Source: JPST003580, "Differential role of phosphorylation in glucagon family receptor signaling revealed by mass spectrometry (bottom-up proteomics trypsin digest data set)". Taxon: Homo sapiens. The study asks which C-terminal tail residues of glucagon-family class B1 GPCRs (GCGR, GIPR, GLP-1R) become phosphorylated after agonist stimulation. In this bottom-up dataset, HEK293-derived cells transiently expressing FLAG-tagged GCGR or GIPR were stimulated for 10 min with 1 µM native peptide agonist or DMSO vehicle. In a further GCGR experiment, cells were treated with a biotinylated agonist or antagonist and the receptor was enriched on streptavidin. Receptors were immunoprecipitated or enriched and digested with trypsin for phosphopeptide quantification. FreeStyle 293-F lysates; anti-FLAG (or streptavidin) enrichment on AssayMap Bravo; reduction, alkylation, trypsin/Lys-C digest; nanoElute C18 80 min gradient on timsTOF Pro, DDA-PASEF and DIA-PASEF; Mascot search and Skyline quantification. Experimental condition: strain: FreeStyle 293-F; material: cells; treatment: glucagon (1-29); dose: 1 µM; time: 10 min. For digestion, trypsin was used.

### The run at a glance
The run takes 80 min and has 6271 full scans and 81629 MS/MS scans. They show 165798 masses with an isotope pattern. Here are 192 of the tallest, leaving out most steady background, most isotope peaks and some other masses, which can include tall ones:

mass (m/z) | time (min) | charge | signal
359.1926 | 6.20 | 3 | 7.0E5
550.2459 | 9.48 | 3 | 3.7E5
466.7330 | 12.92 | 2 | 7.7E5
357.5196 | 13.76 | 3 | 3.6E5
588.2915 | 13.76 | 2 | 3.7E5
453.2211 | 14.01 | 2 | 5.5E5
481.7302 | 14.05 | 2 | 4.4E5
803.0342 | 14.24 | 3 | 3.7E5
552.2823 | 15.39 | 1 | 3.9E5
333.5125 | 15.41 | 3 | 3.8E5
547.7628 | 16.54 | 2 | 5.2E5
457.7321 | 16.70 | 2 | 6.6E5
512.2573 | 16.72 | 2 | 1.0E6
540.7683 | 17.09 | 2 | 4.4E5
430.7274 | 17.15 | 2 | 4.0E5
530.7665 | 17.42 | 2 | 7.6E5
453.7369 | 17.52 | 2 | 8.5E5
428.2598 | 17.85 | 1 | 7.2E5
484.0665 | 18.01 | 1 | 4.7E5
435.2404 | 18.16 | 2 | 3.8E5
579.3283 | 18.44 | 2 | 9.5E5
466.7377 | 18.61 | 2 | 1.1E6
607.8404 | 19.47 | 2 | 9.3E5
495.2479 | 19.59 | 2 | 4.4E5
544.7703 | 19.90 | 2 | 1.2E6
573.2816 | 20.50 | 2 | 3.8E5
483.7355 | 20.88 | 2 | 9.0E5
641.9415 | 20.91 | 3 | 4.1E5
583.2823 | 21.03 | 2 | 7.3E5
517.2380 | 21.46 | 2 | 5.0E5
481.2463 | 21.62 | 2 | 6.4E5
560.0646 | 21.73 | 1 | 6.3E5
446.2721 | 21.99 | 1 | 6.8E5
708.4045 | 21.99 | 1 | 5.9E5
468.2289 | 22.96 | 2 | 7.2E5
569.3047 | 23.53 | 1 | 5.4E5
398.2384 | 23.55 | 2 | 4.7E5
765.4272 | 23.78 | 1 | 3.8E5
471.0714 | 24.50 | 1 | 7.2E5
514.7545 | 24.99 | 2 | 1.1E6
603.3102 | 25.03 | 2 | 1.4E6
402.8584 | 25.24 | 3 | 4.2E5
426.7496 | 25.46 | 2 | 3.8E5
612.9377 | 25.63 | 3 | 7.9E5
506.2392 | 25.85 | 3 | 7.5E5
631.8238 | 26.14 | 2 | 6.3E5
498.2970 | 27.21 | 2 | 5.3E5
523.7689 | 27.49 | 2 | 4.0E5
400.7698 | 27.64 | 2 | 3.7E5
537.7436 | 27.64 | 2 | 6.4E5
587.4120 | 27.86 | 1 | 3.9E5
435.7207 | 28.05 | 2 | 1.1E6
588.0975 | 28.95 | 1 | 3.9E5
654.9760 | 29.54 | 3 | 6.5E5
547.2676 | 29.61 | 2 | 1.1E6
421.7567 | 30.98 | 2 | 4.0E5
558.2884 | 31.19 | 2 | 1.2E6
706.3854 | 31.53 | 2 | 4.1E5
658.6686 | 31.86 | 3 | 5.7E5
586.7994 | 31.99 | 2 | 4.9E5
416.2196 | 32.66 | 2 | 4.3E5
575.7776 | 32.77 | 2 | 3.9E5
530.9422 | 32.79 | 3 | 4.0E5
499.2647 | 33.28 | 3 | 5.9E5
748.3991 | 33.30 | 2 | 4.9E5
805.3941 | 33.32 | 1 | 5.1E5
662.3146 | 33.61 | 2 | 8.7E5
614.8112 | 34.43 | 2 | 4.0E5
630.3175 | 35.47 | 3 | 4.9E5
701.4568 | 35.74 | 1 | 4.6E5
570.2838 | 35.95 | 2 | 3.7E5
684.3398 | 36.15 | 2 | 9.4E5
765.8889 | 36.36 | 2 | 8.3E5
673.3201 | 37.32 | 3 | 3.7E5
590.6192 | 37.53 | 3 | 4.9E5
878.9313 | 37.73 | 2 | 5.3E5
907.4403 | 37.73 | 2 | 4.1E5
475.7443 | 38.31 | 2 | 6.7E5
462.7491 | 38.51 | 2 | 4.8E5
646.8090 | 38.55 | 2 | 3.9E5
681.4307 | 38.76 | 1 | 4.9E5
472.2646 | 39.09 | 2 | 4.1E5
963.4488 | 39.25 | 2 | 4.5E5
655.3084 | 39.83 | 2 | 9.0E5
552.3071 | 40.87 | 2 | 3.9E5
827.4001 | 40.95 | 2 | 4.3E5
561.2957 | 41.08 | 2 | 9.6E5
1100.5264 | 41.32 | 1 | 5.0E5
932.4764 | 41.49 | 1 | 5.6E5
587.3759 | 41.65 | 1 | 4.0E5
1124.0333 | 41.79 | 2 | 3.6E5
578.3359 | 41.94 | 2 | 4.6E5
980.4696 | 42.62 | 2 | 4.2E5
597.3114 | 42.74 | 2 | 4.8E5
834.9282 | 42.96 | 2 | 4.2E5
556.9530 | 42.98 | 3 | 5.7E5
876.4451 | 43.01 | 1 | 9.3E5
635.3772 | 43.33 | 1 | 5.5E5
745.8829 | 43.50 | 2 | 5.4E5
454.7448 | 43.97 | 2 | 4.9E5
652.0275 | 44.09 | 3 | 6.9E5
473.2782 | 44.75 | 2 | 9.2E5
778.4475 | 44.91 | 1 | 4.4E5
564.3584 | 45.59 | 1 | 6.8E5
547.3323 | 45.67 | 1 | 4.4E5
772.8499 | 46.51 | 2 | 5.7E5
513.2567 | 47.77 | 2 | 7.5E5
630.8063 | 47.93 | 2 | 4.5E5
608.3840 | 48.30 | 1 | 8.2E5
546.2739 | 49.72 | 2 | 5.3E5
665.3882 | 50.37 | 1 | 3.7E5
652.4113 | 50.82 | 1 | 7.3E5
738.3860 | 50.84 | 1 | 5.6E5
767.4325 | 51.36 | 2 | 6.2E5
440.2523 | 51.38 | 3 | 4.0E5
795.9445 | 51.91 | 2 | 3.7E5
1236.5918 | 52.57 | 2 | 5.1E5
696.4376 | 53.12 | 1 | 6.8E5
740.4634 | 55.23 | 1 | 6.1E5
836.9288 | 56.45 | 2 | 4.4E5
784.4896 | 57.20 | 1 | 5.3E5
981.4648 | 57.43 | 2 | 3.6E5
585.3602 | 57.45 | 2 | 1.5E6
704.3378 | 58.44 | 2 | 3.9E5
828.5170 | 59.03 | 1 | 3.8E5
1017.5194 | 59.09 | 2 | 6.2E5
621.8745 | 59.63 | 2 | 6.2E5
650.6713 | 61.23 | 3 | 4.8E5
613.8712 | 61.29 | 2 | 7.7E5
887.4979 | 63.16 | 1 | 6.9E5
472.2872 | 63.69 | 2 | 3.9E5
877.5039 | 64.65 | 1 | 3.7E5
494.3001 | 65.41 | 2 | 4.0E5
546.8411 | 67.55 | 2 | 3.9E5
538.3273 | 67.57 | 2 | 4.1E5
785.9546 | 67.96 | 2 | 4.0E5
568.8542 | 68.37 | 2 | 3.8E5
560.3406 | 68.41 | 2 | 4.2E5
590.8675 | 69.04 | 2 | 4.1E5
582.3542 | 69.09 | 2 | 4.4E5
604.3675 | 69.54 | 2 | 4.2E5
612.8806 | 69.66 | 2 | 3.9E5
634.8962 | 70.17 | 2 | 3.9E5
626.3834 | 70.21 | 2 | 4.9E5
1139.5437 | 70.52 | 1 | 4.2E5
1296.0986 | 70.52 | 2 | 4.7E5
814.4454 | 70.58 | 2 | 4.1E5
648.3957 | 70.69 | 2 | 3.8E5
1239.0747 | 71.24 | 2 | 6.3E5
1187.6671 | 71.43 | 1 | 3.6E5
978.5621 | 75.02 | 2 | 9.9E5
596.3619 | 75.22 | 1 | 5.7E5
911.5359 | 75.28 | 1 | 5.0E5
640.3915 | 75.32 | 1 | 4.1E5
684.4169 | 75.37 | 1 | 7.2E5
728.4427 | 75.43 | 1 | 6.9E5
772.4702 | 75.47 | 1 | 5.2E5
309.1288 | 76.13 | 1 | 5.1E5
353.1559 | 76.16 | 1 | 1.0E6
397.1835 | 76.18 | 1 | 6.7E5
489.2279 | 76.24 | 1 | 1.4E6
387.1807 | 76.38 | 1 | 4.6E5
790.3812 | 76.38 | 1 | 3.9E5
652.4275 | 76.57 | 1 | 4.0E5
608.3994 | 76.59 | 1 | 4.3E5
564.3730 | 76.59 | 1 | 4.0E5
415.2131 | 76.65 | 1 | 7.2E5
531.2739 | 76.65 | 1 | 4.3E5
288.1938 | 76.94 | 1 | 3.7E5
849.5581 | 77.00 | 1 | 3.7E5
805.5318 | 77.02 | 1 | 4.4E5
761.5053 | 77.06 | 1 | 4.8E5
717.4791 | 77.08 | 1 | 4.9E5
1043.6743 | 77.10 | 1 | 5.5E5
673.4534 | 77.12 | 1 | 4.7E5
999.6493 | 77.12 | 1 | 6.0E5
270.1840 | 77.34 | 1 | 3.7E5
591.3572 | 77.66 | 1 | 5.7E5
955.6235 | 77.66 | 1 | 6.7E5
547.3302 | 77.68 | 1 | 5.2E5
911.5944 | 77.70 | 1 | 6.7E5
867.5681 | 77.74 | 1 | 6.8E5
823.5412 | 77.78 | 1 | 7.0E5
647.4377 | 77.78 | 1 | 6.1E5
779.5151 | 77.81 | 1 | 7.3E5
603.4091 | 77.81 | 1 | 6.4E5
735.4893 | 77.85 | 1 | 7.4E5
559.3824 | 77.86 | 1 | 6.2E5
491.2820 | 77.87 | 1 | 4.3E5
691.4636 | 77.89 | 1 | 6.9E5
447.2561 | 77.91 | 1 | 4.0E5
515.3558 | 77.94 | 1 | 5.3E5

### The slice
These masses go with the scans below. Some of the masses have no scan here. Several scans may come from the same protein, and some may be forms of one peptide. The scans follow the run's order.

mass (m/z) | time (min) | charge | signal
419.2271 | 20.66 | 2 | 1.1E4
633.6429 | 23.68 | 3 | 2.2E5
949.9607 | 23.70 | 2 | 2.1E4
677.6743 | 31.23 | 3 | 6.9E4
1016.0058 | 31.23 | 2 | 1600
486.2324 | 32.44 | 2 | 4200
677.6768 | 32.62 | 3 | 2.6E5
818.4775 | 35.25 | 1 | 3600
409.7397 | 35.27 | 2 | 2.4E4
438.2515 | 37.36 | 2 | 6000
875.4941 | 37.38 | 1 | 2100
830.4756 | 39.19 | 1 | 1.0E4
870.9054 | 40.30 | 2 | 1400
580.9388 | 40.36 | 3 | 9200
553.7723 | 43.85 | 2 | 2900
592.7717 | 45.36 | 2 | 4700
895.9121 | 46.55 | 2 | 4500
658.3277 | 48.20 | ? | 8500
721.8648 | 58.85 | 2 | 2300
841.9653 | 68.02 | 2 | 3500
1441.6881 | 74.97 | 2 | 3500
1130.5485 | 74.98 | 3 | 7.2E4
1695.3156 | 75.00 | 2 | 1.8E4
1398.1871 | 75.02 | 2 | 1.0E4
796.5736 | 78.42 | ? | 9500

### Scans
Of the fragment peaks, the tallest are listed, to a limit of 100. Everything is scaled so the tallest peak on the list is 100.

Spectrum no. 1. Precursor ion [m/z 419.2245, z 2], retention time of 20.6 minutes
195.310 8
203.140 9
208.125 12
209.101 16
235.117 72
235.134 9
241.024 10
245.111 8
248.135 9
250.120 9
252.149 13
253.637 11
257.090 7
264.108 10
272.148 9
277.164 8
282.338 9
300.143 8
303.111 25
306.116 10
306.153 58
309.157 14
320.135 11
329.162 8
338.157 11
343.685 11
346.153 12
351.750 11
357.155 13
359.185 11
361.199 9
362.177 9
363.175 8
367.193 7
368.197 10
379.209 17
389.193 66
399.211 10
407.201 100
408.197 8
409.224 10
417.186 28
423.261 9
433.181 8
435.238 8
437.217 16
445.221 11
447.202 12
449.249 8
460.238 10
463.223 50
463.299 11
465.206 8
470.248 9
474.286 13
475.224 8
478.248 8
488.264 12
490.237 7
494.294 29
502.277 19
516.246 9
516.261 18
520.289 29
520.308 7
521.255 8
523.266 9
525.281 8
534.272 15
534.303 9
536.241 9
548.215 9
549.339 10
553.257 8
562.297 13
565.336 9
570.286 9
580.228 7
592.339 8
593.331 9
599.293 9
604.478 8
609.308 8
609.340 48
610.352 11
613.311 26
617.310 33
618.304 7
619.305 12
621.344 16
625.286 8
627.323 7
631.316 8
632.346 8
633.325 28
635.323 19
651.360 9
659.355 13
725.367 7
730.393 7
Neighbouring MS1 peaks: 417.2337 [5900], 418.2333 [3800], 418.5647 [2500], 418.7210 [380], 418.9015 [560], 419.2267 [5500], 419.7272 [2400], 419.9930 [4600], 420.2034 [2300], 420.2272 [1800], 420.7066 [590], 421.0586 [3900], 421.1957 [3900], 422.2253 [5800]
Top hit: VEPHATIA (fairly confident, 95%)
Protein: Very-long-chain enoyl-CoA reductase (TECR, Q9NZ01)
What each peak is: 203.140 -> y2 | 609.340 -> y6 | 463.223 -> b4 | 534.272 -> b5 | 635.323 -> b6 | 445.221 -> b4-H2O | 516.261 -> b5-H2O | 617.310 -> b6-H2O | 309.157 -> b6-H2O++ | 730.393 -> b7-H2O | 435.238 -> a4

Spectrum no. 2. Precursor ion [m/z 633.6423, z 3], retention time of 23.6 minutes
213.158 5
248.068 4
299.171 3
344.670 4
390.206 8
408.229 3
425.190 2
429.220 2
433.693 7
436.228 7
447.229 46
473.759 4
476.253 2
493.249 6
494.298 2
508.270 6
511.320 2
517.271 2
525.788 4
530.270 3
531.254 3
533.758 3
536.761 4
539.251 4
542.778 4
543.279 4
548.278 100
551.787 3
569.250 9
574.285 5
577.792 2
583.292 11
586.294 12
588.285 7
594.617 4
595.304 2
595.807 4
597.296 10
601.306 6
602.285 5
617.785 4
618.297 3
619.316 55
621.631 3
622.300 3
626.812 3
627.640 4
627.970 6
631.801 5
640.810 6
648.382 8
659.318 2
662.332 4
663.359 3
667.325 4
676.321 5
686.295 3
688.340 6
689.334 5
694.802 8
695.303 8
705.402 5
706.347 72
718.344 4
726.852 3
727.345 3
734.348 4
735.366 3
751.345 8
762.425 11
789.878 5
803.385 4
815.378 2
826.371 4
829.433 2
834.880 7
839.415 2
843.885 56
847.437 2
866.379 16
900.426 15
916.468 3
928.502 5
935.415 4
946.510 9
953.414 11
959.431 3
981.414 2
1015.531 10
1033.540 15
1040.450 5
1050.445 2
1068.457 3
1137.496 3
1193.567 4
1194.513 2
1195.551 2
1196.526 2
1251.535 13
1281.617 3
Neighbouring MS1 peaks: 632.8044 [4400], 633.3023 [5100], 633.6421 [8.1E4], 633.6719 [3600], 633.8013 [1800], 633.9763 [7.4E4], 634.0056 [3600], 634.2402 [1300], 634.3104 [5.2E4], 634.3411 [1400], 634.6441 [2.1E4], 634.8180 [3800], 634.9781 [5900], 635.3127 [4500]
Top hit: VLGQLHGGPSSC[Carbamidomethyl]SATGTNR (confident, 99%)
Protein: Protease 1 (P15636, Achromobacter lyticus), a common contaminant
What each peak is: 390.206 -> y3 | 447.229 -> y4 | 548.278 -> y5 | 619.316 -> y6 | 706.347 -> y7 | 866.379 -> y8 | 433.693 -> y8++ | 953.414 -> y9 | 1040.450 -> y10 | 1137.496 -> y11 | 569.250 -> y11++ | 1194.513 -> y12 | 1251.535 -> y13 | 694.802 -> y14++ | 751.345 -> y15++ | 815.378 -> y16++ | 843.885 -> y17++ | 900.426 -> y18++ | 213.158 -> b2 | 511.320 -> b5 | 648.382 -> b6 | 705.402 -> b7 | 762.425 -> b8 | 946.510 -> b10 | 473.759 -> b10++ | 1033.540 -> b11 | 517.271 -> b11++ | 1193.567 -> b12 | 597.296 -> b12++ | 640.810 -> b13++ | 676.321 -> b14++ | 726.852 -> b15++ | 429.220 -> y4-H2O | 530.270 -> y5-H2O | 531.254 -> y5-NH3 | 601.306 -> y6-H2O | 602.285 -> y6-NH3 | 688.340 -> y7-H2O | 344.670 -> y7-H2O++ | 686.295 -> y14-NH3++ | 834.880 -> y17-H2O++ | 494.298 -> b5-NH3 | 928.502 -> b10-H2O | 1015.531 -> b11-H2O | 508.270 -> b11-H2O++ | 588.285 -> b12-H2O++ | 631.801 -> b13-H2O++ | 667.325 -> b14-H2O++ | 718.344 -> b15-NH3++ | 627.640 -> precursor-H2O+++ | 627.970 -> precursor-NH3+++ | 248.068 -> SC[Carbamidomethyl] internal | 299.171 -> LGQ internal | 436.228 -> GQLH internal | 695.303 -> y14++ iso1

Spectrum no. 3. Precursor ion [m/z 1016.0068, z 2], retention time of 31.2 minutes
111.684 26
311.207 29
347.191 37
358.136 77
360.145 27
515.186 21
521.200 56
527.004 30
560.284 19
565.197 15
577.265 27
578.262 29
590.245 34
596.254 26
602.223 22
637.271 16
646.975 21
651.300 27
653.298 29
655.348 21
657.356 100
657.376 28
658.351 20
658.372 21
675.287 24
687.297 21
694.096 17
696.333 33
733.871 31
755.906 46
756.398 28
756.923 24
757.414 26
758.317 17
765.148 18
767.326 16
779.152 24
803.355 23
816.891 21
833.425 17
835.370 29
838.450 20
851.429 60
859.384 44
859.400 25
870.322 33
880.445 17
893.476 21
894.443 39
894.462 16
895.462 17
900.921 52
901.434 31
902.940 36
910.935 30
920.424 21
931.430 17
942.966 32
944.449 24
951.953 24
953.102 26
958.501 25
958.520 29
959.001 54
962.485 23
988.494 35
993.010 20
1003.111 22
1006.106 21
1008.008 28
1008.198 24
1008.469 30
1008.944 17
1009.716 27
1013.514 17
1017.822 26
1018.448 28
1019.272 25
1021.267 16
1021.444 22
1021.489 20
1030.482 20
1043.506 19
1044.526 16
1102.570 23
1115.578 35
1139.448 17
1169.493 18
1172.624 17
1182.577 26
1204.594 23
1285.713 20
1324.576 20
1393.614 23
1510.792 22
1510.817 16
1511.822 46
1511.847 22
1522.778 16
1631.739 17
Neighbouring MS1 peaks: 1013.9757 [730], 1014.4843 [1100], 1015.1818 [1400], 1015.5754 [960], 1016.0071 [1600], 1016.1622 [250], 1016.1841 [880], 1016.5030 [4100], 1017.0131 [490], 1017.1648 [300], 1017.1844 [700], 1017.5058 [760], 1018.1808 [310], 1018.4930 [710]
Top hit: DQNYPGAIAIHH[Carbamidomethyl]PNVAEK (fairly confident, 90%)
Protein: Protease 1 (P15636, Achromobacter lyticus), a common contaminant
What each peak is: 347.191 -> y3 | 657.356 -> y6 | 851.429 -> y7 | 988.494 -> y8 | 1172.624 -> y10 | 1285.713 -> y11 | 1510.817 -> y14 | 755.906 -> y14++ | 894.462 -> y16++ | 958.501 -> y17++ | 358.136 -> b3 | 521.200 -> b4 | 859.400 -> b8 | 1043.506 -> b10 | 942.966 -> b17++ | 833.425 -> y7-H2O | 959.001 -> y17++ iso1

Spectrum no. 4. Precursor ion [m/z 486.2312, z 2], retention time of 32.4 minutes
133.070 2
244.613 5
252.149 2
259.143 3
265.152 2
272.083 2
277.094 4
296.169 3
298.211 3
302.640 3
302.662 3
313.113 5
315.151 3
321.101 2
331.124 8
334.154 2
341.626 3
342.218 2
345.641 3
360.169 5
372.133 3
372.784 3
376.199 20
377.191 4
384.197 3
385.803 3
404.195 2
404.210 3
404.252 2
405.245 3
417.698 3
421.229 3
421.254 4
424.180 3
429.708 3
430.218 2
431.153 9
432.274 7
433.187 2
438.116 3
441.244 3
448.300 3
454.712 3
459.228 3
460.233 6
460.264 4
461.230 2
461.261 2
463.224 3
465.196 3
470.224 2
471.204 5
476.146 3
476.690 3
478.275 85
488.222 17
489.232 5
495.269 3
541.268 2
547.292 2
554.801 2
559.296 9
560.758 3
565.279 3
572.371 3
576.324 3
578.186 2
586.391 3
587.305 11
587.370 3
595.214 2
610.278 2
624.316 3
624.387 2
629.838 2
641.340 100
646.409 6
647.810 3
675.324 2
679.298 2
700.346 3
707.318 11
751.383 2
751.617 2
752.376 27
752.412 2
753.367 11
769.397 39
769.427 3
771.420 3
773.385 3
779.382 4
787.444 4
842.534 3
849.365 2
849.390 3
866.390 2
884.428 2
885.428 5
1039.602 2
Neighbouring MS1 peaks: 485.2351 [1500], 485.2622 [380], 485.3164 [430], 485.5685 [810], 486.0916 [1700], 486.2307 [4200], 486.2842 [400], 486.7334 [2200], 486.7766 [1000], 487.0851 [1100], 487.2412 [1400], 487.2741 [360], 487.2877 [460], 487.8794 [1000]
Top hit: SDQYGRVF (confident, 99%)
Protein: Protease 1 (P15636, Achromobacter lyticus), a common contaminant
What each peak is: 265.152 -> y2 | 421.254 -> y3 | 478.275 -> y4 | 641.340 -> y5 | 769.397 -> y6 | 884.428 -> y7 | 331.124 -> b3 | 707.318 -> b6 | 460.264 -> y4-H2O | 624.316 -> y5-NH3 | 752.376 -> y6-NH3 | 313.113 -> b3-H2O | 345.641 -> b6-NH3++ | 377.191 -> YGR internal

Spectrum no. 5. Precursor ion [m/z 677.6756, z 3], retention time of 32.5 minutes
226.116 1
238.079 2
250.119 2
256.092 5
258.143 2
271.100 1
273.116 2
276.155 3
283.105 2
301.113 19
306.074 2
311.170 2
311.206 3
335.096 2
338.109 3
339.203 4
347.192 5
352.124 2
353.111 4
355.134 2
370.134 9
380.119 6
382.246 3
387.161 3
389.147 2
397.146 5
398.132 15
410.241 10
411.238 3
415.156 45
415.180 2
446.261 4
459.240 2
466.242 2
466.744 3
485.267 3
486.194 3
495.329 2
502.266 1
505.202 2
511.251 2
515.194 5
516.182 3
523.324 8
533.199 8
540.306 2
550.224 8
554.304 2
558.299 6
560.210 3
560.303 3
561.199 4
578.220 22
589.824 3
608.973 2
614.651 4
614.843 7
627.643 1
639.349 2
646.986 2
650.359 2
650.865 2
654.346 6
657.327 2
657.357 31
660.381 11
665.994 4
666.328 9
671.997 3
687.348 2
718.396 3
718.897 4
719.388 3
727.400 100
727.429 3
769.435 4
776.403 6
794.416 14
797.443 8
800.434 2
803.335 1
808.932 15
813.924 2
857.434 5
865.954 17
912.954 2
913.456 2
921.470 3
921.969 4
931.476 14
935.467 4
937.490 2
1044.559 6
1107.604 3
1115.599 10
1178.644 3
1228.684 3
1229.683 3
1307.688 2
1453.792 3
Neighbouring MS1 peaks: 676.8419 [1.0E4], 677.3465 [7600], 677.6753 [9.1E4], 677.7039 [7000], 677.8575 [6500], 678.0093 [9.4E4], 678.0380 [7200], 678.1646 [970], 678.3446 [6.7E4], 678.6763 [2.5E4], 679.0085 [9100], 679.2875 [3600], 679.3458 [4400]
Top hit: [Carbamidomethyl]-DQNYPGAIAIHHPNVAEK (leaning, 65%); D[Carbamidomethyl]QNYPGAIAIHHPNVAEK (doubtful, 5%)
The peaks do not settle the modification site.
Protein: Protease 1 (P15636, Achromobacter lyticus), a common contaminant, if the peptide is right
What each peak is under the best match: 276.155 -> y2 | 347.192 -> y3 | 446.261 -> y4 | 560.303 -> y5 | 657.357 -> y6 | 794.416 -> y7 | 931.476 -> y8 | 466.242 -> y8++ | 1044.559 -> y9 | 1115.599 -> y10 | 558.299 -> y10++ | 1228.684 -> y11 | 614.843 -> y11++ | 650.359 -> y12++ | 1453.792 -> y14 | 727.400 -> y14++ | 808.932 -> y15++ | 865.954 -> y16++ | 301.113 -> b2 | 415.156 -> b3 | 578.220 -> b4 | 803.335 -> b7 | 258.143 -> y2-H2O | 639.349 -> y6-H2O | 776.403 -> y7-H2O | 718.396 -> y14-H2O++ | 857.434 -> y16-NH3++ | 921.470 -> y17-NH3++ | 283.105 -> b2-H2O | 397.146 -> b3-H2O | 398.132 -> b3-NH3 | 560.210 -> b4-H2O | 561.199 -> b4-NH3 | 273.116 -> a2 | 387.161 -> a3 | 550.224 -> a4 | 671.997 -> precursor-NH3+++ | 311.170 -> PNV internal | 339.203 -> PGAI internal | 410.241 -> PGAIA internal | 511.251 -> PNVAE internal | 523.324 -> PGAIAI internal | 650.865 -> y12++ iso1 | 718.897 -> y14-H2O++ iso1 | 921.969 -> y17-NH3++ iso1 | 1229.683 -> y11 iso1

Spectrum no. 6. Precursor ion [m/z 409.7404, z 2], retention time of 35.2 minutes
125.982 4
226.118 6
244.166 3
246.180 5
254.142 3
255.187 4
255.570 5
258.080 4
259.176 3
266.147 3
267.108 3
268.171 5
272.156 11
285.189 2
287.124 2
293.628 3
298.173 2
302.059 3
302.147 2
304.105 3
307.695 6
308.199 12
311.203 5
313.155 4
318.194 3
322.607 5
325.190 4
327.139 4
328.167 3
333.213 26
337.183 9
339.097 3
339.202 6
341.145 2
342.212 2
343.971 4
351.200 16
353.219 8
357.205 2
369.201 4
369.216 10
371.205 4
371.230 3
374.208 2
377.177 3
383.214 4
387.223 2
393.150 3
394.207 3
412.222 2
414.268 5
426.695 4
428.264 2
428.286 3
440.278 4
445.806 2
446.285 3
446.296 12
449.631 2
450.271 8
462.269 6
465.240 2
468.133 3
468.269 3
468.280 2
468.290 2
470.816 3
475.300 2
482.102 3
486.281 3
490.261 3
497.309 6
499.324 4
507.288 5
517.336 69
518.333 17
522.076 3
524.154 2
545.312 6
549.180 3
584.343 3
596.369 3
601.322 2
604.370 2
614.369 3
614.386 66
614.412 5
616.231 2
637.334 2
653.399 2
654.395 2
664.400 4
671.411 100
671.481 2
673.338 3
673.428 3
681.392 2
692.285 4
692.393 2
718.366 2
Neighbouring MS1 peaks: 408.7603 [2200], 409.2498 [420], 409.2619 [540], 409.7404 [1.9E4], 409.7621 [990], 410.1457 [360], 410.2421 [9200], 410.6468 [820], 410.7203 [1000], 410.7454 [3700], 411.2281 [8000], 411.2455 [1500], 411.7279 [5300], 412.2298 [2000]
Top hit: FGPALSVK (confident, 99%)
Protein: Polyadenylate-binding protein 1 (PABPC1, P11940) (or a close relative)
What each peak is: 246.180 -> y2 | 333.213 -> y3 | 446.296 -> y4 | 517.336 -> y5 | 259.176 -> y5++ | 614.386 -> y6 | 307.695 -> y6++ | 671.411 -> y7 | 302.147 -> b3 | 428.286 -> y4-H2O | 499.324 -> y5-H2O | 596.369 -> y6-H2O | 653.399 -> y7-H2O | 654.395 -> y7-NH3 | 468.269 -> b5-H2O | 226.118 -> GPA internal | 339.202 -> GPAL internal | 369.216 -> PALS internal | 371.230 -> ALSV internal | 468.280 -> PALSV internal

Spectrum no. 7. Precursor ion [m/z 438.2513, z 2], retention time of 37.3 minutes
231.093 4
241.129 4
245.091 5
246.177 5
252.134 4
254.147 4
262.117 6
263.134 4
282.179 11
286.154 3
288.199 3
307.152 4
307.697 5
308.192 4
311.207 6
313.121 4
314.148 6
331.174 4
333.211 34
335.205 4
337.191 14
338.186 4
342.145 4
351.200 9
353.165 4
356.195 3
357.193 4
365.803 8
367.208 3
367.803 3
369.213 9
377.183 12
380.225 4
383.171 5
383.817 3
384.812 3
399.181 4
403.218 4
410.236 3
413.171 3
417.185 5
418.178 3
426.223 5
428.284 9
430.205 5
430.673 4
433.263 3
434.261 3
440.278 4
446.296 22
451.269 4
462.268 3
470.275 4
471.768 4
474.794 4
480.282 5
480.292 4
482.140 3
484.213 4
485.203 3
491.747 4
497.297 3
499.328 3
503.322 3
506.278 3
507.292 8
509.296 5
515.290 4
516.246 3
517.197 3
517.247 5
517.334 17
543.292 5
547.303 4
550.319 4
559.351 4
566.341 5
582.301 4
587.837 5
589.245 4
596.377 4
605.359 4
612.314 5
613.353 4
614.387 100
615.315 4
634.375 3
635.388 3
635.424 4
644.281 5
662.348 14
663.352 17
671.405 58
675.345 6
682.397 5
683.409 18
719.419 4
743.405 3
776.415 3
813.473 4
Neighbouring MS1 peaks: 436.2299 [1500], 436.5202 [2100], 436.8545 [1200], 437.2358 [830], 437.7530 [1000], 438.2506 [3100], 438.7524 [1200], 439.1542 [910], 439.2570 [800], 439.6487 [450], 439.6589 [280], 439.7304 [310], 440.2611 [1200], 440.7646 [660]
Compared with scan 6, this peptide measures about 57.02 Da heavier. Recurring here: that scan's y2, y3, y4, y5, y6, y6++ and y7.
Top hit: [Carbamidomethyl]-FGPALSVK (fairly confident, 90%)
Protein: Polyadenylate-binding protein 1 (PABPC1, P11940) (or a close relative)
What each peak is: 246.177 -> y2 | 333.211 -> y3 | 446.296 -> y4 | 517.334 -> y5 | 614.387 -> y6 | 307.697 -> y6++ | 671.405 -> y7 | 262.117 -> b2 | 430.205 -> b4 | 543.292 -> b5 | 428.284 -> y4-H2O | 499.328 -> y5-H2O | 596.377 -> y6-H2O | 612.314 -> b6-H2O | 331.174 -> a3 | 282.179 -> PAL internal | 369.213 -> PALS internal

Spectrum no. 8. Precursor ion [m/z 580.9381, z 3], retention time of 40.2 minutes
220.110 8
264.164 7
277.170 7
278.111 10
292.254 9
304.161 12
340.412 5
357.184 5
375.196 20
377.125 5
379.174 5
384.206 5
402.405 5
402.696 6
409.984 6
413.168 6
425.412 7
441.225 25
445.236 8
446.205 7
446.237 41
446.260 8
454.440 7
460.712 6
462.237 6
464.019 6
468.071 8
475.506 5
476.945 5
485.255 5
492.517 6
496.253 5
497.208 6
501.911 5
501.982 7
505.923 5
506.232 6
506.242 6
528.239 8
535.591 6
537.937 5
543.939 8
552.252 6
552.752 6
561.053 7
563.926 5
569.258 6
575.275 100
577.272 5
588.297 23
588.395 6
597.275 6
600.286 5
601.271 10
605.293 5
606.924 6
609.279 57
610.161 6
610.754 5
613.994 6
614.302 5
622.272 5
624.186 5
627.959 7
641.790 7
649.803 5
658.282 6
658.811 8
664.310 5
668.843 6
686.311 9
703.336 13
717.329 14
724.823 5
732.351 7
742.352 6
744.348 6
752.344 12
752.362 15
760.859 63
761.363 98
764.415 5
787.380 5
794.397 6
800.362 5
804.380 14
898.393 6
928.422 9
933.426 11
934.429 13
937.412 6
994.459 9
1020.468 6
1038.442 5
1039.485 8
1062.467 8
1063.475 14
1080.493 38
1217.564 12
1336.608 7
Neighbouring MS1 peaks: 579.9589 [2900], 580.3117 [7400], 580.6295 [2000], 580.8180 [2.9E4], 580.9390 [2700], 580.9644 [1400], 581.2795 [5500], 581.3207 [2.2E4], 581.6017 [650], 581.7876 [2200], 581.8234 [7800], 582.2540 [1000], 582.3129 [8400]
Top hit: GYGFVHFETQEAAER (confident, 99%)
Protein: Polyadenylate-binding protein 1 (PABPC1, P11940)
What each peak is: 304.161 -> y2 | 375.196 -> y3 | 446.237 -> y4 | 575.275 -> y5 | 703.336 -> y6 | 804.380 -> y7 | 402.696 -> y7++ | 933.426 -> y8 | 1080.493 -> y9 | 1217.564 -> y10 | 609.279 -> y10++ | 658.811 -> y11++ | 732.351 -> y12++ | 760.859 -> y13++ | 278.111 -> b3 | 937.412 -> b8 | 357.184 -> y3-H2O | 686.311 -> y6-NH3 | 1062.467 -> y9-H2O | 1063.475 -> y9-NH3 | 600.286 -> y10-H2O++ | 649.803 -> y11-H2O++ | 752.344 -> y13-NH3++ | 506.242 -> b5-H2O | 1020.468 -> b9-H2O | 441.225 -> GFVH internal | 761.363 -> y13++ iso1 | 934.429 -> y8 iso1

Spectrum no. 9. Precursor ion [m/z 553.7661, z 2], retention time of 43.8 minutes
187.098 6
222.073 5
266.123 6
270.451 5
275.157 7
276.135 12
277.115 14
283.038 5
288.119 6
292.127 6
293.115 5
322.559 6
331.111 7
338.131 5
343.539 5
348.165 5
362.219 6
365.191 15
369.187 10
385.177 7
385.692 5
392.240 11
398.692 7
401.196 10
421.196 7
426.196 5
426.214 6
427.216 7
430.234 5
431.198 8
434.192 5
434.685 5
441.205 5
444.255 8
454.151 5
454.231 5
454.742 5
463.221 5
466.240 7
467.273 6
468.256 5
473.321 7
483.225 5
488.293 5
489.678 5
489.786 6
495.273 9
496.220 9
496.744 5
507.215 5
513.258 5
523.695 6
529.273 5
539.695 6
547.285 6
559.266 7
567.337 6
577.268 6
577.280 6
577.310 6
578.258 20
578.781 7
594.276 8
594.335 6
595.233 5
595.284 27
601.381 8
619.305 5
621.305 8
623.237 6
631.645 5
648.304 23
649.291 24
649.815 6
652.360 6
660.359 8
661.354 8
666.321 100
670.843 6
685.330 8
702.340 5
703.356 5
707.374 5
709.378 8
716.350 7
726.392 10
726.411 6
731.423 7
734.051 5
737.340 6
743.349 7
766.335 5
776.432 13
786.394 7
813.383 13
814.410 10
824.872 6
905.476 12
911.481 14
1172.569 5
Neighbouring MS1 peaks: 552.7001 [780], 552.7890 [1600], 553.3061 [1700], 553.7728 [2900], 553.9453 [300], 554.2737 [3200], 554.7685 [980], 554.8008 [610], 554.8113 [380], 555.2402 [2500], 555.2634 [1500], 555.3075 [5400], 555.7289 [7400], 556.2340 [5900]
Top hit: QHVTEAFQF (confident, 99%)
Protein: D-3-phosphoglycerate dehydrogenase (PHGDH, O43175)
What each peak is: 441.205 -> y3 | 266.123 -> b2 | 365.191 -> b3 | 466.240 -> b4 | 595.284 -> b5 | 666.321 -> b6 | 813.383 -> b7 | 276.135 -> y2-H2O | 277.115 -> y2-NH3 | 348.165 -> b3-NH3 | 577.268 -> b5-H2O | 578.258 -> b5-NH3 | 648.304 -> b6-H2O | 649.291 -> b6-NH3 | 398.692 -> b7-NH3++

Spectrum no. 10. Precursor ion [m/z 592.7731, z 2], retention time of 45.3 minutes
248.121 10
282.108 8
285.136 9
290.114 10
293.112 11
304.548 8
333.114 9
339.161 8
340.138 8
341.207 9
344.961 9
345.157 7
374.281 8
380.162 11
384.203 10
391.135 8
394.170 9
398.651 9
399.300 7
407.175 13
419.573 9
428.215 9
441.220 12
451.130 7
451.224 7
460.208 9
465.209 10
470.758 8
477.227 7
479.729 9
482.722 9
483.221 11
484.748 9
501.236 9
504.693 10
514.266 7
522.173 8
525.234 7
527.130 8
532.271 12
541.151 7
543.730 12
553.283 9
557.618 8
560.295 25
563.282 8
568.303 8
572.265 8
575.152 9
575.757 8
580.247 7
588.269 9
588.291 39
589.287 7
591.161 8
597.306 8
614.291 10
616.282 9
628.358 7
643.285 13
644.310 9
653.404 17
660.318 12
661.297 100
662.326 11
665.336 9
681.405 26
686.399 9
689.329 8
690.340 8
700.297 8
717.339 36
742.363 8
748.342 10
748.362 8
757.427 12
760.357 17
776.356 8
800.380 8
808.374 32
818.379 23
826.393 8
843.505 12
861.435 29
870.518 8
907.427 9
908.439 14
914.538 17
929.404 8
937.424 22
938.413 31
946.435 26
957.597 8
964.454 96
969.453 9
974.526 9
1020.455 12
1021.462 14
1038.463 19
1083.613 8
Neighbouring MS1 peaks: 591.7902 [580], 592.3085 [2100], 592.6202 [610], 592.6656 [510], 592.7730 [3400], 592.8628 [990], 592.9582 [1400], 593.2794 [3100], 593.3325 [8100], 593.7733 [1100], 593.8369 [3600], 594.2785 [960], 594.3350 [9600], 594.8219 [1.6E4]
Against scan 8, this peptide measures about 556.26 Da lighter. Recurring here: scan 8's b8. Moved by the same mass, divided by the ion's charge: that scan's y7 to 248.121 (y2 here), y13++ to 482.722 (y8++ here).
Top hit: GYGFVHFETQ (confident, 99%)
Protein: Polyadenylate-binding protein 1 (PABPC1, P11940)
What each peak is: 248.121 -> y2 | 760.357 -> y6 | 907.427 -> y7 | 964.454 -> y8 | 482.722 -> y8++ | 661.297 -> b6 | 808.374 -> b7 | 937.424 -> b8 | 1038.463 -> b9 | 643.285 -> y5-H2O | 742.363 -> y6-H2O | 946.435 -> y8-H2O | 407.175 -> b4-H2O | 460.208 -> b8-H2O++ | 1020.455 -> b9-H2O | 384.203 -> FVH internal | 441.220 -> GFVH internal | 1021.462 -> b9-H2O iso1

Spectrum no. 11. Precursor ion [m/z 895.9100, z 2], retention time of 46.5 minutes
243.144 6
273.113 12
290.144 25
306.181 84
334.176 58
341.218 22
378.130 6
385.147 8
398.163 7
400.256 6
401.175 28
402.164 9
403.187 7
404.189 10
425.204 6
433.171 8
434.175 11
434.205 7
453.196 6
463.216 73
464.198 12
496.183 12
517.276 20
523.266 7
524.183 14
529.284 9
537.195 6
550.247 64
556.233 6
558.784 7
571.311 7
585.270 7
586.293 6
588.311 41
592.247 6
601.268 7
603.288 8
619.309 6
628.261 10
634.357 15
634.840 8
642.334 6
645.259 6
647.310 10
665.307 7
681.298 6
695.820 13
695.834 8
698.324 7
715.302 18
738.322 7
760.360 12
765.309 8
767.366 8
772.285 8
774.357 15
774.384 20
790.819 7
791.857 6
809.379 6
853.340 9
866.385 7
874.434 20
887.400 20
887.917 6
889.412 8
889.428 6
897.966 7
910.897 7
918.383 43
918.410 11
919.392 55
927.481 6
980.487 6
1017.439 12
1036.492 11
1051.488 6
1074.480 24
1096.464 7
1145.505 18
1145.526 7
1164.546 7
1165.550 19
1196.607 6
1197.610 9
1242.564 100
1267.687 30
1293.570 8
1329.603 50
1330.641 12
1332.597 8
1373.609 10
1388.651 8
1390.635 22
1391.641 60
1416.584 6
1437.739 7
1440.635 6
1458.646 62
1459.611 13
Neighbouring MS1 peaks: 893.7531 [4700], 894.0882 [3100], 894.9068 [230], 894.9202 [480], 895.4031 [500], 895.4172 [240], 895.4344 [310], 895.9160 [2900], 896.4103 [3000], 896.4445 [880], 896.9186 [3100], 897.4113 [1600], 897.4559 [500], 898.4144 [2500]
Top hit: ASNQPEQFDWAINDR (confident, 99%)
Protein: ATPase family AAA domain-containing protein 3A (ATAD3A, Q9NVI7)
What each peak is: 290.144 -> y2 | 404.189 -> y3 | 517.276 -> y4 | 588.311 -> y5 | 774.384 -> y6 | 889.412 -> y7 | 1036.492 -> y8 | 1164.546 -> y9 | 1293.570 -> y10 | 1390.635 -> y11 | 695.820 -> y11++ | 401.175 -> b4 | 1017.439 -> b9 | 1373.609 -> y11-NH3 | 887.400 -> precursor-NH3++

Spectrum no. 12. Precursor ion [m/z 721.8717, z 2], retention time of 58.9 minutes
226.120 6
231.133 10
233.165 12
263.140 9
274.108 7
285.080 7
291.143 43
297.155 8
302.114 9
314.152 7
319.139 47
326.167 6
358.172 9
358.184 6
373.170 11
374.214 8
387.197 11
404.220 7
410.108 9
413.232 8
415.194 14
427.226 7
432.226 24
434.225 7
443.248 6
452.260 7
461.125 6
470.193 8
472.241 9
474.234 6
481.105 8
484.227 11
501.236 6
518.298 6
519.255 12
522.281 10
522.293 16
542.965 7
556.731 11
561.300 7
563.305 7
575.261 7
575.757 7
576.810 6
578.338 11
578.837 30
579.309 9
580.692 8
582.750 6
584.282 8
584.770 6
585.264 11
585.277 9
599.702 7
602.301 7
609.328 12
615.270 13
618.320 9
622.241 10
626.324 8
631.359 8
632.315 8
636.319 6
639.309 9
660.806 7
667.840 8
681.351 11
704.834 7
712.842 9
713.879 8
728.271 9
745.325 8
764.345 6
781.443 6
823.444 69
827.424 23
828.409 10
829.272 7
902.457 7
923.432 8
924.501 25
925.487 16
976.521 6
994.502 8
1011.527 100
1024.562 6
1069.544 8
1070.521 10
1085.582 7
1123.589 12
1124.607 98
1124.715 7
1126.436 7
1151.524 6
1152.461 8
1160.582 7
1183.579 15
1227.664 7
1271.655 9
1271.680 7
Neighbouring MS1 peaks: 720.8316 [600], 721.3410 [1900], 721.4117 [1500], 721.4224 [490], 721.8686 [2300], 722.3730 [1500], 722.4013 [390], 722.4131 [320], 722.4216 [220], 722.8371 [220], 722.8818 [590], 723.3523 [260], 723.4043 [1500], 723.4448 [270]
Top hit: [Carbamidomethyl]-NFLSTPQFLYR (leaning, 80%)
Protein: Derlin-1 (DERL1, Q9BUN8), if the peptide is right
What each peak is: 823.444 -> y6 | 924.501 -> y7 | 1011.527 -> y8 | 1124.607 -> y9 | 1271.680 -> y10 | 319.139 -> b2 | 432.226 -> b3 | 519.255 -> b4 | 994.502 -> y8-NH3 | 302.114 -> b2-NH3 | 415.194 -> b3-NH3 | 602.301 -> b5-H2O | 291.143 -> a2 | 474.234 -> TPQF internal

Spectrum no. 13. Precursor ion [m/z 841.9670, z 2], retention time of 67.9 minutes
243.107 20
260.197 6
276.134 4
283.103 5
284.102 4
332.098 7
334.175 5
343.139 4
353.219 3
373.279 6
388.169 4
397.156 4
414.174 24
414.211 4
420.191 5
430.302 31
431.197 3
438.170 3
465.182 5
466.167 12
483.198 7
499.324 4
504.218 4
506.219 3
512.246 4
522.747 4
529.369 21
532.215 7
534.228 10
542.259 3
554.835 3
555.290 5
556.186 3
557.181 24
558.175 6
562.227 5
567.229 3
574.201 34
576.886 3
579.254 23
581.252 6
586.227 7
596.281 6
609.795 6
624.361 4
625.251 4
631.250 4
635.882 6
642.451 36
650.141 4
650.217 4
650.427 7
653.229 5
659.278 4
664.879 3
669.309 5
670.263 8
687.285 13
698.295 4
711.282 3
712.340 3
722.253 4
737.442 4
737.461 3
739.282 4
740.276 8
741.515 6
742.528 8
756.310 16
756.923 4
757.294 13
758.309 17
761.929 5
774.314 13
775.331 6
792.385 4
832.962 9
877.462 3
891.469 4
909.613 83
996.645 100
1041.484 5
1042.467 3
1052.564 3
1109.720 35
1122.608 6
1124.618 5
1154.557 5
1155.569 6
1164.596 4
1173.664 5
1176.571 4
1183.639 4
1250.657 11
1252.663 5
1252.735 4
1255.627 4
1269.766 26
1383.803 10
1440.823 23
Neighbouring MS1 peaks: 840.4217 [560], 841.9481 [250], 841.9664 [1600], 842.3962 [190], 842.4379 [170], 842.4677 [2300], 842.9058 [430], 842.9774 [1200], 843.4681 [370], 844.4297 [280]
Top hit: [Carbamidomethyl]-NAGNC[Carbamidomethyl]LSPAVIVGLLK (leaning, 65%)
Protein: D-3-phosphoglycerate dehydrogenase (PHGDH, O43175), if the peptide is right
What each peak is: 260.197 -> y2 | 373.279 -> y3 | 430.302 -> y4 | 529.369 -> y5 | 642.451 -> y6 | 741.515 -> y7 | 909.613 -> y9 | 996.645 -> y10 | 1109.720 -> y11 | 1269.766 -> y12 | 1383.803 -> y13 | 1440.823 -> y14 | 243.107 -> b2 | 414.174 -> b4 | 574.201 -> b5 | 687.285 -> b6 | 774.314 -> b7 | 1041.484 -> b10 | 1154.557 -> b11 | 1252.735 -> y12-NH3 | 283.103 -> b3-NH3 | 556.186 -> b5-H2O | 557.181 -> b5-NH3 | 670.263 -> b6-NH3 | 756.310 -> b7-H2O | 757.294 -> b7-NH3 | 832.962 -> precursor-H2O++ | 1155.569 -> b11 iso1

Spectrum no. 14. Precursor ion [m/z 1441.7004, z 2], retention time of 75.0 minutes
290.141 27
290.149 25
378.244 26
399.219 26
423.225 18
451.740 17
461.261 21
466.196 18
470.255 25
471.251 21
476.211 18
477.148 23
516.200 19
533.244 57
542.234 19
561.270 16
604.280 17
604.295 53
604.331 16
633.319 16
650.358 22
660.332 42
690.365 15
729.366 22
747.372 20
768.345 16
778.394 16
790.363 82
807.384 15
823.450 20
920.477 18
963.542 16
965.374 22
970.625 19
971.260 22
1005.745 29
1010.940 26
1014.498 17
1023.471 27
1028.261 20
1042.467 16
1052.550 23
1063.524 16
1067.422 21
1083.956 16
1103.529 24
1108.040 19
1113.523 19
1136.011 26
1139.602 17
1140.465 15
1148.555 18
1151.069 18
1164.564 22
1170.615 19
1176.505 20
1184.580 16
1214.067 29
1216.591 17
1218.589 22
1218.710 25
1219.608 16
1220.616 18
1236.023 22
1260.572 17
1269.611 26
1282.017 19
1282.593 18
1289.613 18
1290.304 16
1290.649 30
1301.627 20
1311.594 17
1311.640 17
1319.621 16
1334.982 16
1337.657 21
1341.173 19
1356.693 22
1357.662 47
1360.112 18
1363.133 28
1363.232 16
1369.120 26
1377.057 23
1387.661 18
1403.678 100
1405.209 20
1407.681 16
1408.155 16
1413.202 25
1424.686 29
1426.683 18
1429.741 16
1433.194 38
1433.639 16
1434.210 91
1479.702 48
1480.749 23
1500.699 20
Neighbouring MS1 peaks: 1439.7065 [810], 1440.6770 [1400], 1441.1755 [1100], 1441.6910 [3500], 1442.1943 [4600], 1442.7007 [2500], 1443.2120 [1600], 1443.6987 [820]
Top hit: SDFTLLELNNAANPAFNLFWAGWDR (tentative, 50%)
Protein: Protease 1 (P15636, Achromobacter lyticus), a common contaminant, if the peptide is right
What each peak is: 290.149 -> y2 | 533.244 -> y4 | 604.280 -> y5 | 790.363 -> y6 | 1164.564 -> y9 | 1311.640 -> y10 | 1479.702 -> y12 | 1103.529 -> y19++ | 1216.591 -> y21++ | 1218.589 -> b11 | 1289.613 -> b12 | 1403.678 -> b13 | 1151.069 -> y20-H2O++ | 1433.194 -> precursor-NH3++

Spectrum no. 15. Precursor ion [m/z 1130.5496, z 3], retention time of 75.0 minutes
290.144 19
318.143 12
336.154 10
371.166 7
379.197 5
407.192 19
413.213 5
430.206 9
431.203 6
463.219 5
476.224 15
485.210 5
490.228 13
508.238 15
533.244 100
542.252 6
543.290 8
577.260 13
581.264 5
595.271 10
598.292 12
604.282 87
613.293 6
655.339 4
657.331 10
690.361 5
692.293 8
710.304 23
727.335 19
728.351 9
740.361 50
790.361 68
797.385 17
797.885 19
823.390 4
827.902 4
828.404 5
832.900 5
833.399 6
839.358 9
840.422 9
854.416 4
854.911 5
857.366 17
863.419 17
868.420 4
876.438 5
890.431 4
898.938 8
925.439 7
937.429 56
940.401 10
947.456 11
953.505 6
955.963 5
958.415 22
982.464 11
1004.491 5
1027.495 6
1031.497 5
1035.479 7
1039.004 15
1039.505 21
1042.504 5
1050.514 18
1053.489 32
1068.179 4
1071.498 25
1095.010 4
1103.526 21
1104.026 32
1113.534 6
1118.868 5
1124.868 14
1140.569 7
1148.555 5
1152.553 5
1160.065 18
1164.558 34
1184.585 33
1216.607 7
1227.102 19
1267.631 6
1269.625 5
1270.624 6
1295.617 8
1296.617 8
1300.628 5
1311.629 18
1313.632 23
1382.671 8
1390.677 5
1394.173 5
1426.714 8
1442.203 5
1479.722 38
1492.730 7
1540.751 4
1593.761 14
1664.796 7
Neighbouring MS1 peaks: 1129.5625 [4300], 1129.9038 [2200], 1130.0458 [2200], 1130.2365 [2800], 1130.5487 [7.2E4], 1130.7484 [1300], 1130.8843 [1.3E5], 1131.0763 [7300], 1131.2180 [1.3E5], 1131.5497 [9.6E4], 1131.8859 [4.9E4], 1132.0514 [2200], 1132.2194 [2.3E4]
Top hit: ATYATSDFTLLELNNAANPAFNLFWAGWDR (confident, 99%)
Protein: Protease 1 (P15636, Achromobacter lyticus), a common contaminant
What each peak is: 290.144 -> y2 | 476.224 -> y3 | 533.244 -> y4 | 604.282 -> y5 | 790.361 -> y6 | 937.429 -> y7 | 1050.514 -> y8 | 1164.558 -> y9 | 1311.629 -> y10 | 1382.671 -> y11 | 1479.722 -> y12 | 740.361 -> y12++ | 1593.761 -> y13 | 797.385 -> y13++ | 1664.796 -> y14 | 832.900 -> y14++ | 868.420 -> y15++ | 925.439 -> y16++ | 982.464 -> y17++ | 1039.004 -> y18++ | 1103.526 -> y19++ | 1160.065 -> y20++ | 1216.607 -> y21++ | 336.154 -> b3 | 407.192 -> b4 | 508.238 -> b5 | 595.271 -> b6 | 710.304 -> b7 | 857.366 -> b8 | 958.415 -> b9 | 1071.498 -> b10 | 1184.585 -> b11 | 1313.632 -> b12 | 1426.714 -> b13 | 1540.751 -> b14 | 1095.010 -> y19-NH3++ | 318.143 -> b3-H2O | 490.228 -> b5-H2O | 577.260 -> b6-H2O | 692.293 -> b7-H2O | 839.358 -> b8-H2O | 940.401 -> b9-H2O | 1053.489 -> b10-H2O | 1295.617 -> b12-H2O | 379.197 -> a4 | 1124.868 -> precursor-NH3+++ | 371.166 -> NNAA internal | 413.213 -> LNNA internal | 430.206 -> NPAF internal | 543.290 -> PAFNL internal | 690.361 -> PAFNLF internal | 797.885 -> y13++ iso1 | 833.399 -> y14++ iso1 | 1039.505 -> y18++ iso1 | 1104.026 -> y19++ iso1 | 1296.617 -> b12-H2O iso1

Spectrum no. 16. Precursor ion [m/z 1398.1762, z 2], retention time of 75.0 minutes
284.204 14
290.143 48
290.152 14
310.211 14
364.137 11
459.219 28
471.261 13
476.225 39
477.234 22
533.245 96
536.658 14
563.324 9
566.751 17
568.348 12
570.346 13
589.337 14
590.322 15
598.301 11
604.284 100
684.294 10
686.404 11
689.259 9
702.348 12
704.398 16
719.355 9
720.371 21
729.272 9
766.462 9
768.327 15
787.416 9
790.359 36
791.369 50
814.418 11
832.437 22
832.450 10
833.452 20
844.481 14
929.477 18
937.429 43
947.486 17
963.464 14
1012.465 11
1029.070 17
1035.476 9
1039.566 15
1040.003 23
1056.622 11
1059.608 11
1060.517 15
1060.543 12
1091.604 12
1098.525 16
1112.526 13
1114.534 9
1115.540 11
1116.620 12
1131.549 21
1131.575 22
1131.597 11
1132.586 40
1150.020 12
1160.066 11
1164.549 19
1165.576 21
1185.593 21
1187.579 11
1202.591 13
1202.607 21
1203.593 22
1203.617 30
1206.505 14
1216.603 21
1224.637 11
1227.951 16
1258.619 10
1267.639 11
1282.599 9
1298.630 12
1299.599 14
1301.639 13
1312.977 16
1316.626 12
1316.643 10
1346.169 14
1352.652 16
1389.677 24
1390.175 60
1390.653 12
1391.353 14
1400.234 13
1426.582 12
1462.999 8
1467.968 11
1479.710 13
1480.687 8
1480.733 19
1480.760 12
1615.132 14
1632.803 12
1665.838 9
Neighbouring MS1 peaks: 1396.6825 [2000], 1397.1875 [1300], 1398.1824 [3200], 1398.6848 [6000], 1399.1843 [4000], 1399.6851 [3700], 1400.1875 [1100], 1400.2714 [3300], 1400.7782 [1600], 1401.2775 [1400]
Compared with scan 15, this peptide measures about 594.29 Da lighter. Shared peaks include that scan's y4, y5, y6, y7, y9, y12, y20++ and y21++. Moved by the same mass: that scan's b12 to 719.355 (b6 here).
Top hit: DFTLLELNNAANPAFNLFWAGWDR (confident, 99%)
Protein: Protease 1 (P15636, Achromobacter lyticus), a common contaminant
What each peak is: 290.143 -> y2 | 476.225 -> y3 | 533.245 -> y4 | 604.284 -> y5 | 790.359 -> y6 | 937.429 -> y7 | 1164.549 -> y9 | 1479.710 -> y12 | 1160.066 -> y20++ | 1216.603 -> y21++ | 477.234 -> b4 | 590.322 -> b5 | 719.355 -> b6 | 832.450 -> b7 | 1060.543 -> b9 | 1131.575 -> b10 | 1202.607 -> b11 | 1316.643 -> b12 | 1258.619 -> y22-NH3++ | 459.219 -> b4-H2O | 929.477 -> b8-NH3 | 1114.534 -> b10-NH3 | 1185.593 -> b11-NH3 | 1298.630 -> b12-H2O | 1299.599 -> b12-NH3 | 1389.677 -> precursor-NH3++ | 1115.540 -> b10-NH3 iso1 | 1203.617 -> b11 iso1 | 1390.175 -> precursor-NH3++ iso1

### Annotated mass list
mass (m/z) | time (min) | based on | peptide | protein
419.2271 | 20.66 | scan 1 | VEPHATIA | TECR
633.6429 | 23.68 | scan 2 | VLGQLHGGPSSC[Carbamidomethyl]SATGTNR | Protease 1 (P15636) of Achromobacter lyticus, a contaminant
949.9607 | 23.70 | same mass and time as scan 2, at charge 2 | VLGQLHGGPSSC[Carbamidomethyl]SATGTNR | Protease 1 (P15636) of Achromobacter lyticus, a contaminant
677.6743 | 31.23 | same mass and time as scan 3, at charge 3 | DQNYPGAIAIHH[Carbamidomethyl]PNVAEK | Protease 1 (P15636) of Achromobacter lyticus, a contaminant
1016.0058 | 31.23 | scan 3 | DQNYPGAIAIHH[Carbamidomethyl]PNVAEK | Protease 1 (P15636) of Achromobacter lyticus, a contaminant
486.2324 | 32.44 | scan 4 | SDQYGRVF | Protease 1 (P15636) of Achromobacter lyticus, a contaminant
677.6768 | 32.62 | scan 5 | [Carbamidomethyl]-DQNYPGAIAIHHPNVAEK (uncertain) | Protease 1 (P15636) of Achromobacter lyticus, a contaminant, if the peptide is right
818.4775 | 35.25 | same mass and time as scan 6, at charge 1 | FGPALSVK | PABPC1 (or a close relative)
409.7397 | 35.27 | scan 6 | FGPALSVK | PABPC1 (or a close relative)
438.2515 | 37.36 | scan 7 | [Carbamidomethyl]-FGPALSVK | PABPC1 (or a close relative)
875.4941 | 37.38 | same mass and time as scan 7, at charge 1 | [Carbamidomethyl]-FGPALSVK | PABPC1 (or a close relative)
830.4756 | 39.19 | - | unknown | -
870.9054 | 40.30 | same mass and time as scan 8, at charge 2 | GYGFVHFETQEAAER | PABPC1
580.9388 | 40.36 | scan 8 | GYGFVHFETQEAAER | PABPC1
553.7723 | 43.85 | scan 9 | QHVTEAFQF | PHGDH
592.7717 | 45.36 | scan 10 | GYGFVHFETQ | PABPC1
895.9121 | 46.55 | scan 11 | ASNQPEQFDWAINDR | ATAD3A
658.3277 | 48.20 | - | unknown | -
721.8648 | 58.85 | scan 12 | [Carbamidomethyl]-NFLSTPQFLYR (uncertain) | DERL1, if the peptide is right
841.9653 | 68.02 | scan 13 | [Carbamidomethyl]-NAGNC[Carbamidomethyl]LSPAVIVGLLK (uncertain) | PHGDH, if the peptide is right
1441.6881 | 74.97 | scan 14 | SDFTLLELNNAANPAFNLFWAGWDR (uncertain) | Protease 1 (P15636) of Achromobacter lyticus, a contaminant, if the peptide is right
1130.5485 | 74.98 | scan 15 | ATYATSDFTLLELNNAANPAFNLFWAGWDR | Protease 1 (P15636) of Achromobacter lyticus, a contaminant
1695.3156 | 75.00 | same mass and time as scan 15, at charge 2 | ATYATSDFTLLELNNAANPAFNLFWAGWDR | Protease 1 (P15636) of Achromobacter lyticus, a contaminant
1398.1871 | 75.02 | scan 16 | DFTLLELNNAANPAFNLFWAGWDR | Protease 1 (P15636) of Achromobacter lyticus, a contaminant
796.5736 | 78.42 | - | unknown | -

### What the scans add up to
- Scans 2, 3, 4, 15 and 16: 5 peptides of Protease 1 (P15636, Achromobacter lyticus), a common contaminant. These scans cover residues 312-341, 343-360 and 410-436 of its 653 residues. Scans 5 and 14 may belong here too.
- Scans 6, 7, 8 and 10: 3 peptides of Polyadenylate-binding protein 1 (PABPC1, P11940). These scans cover residues 139-153 and 214-221 of its 636 residues. 1 of the peptides could also come from a close relative.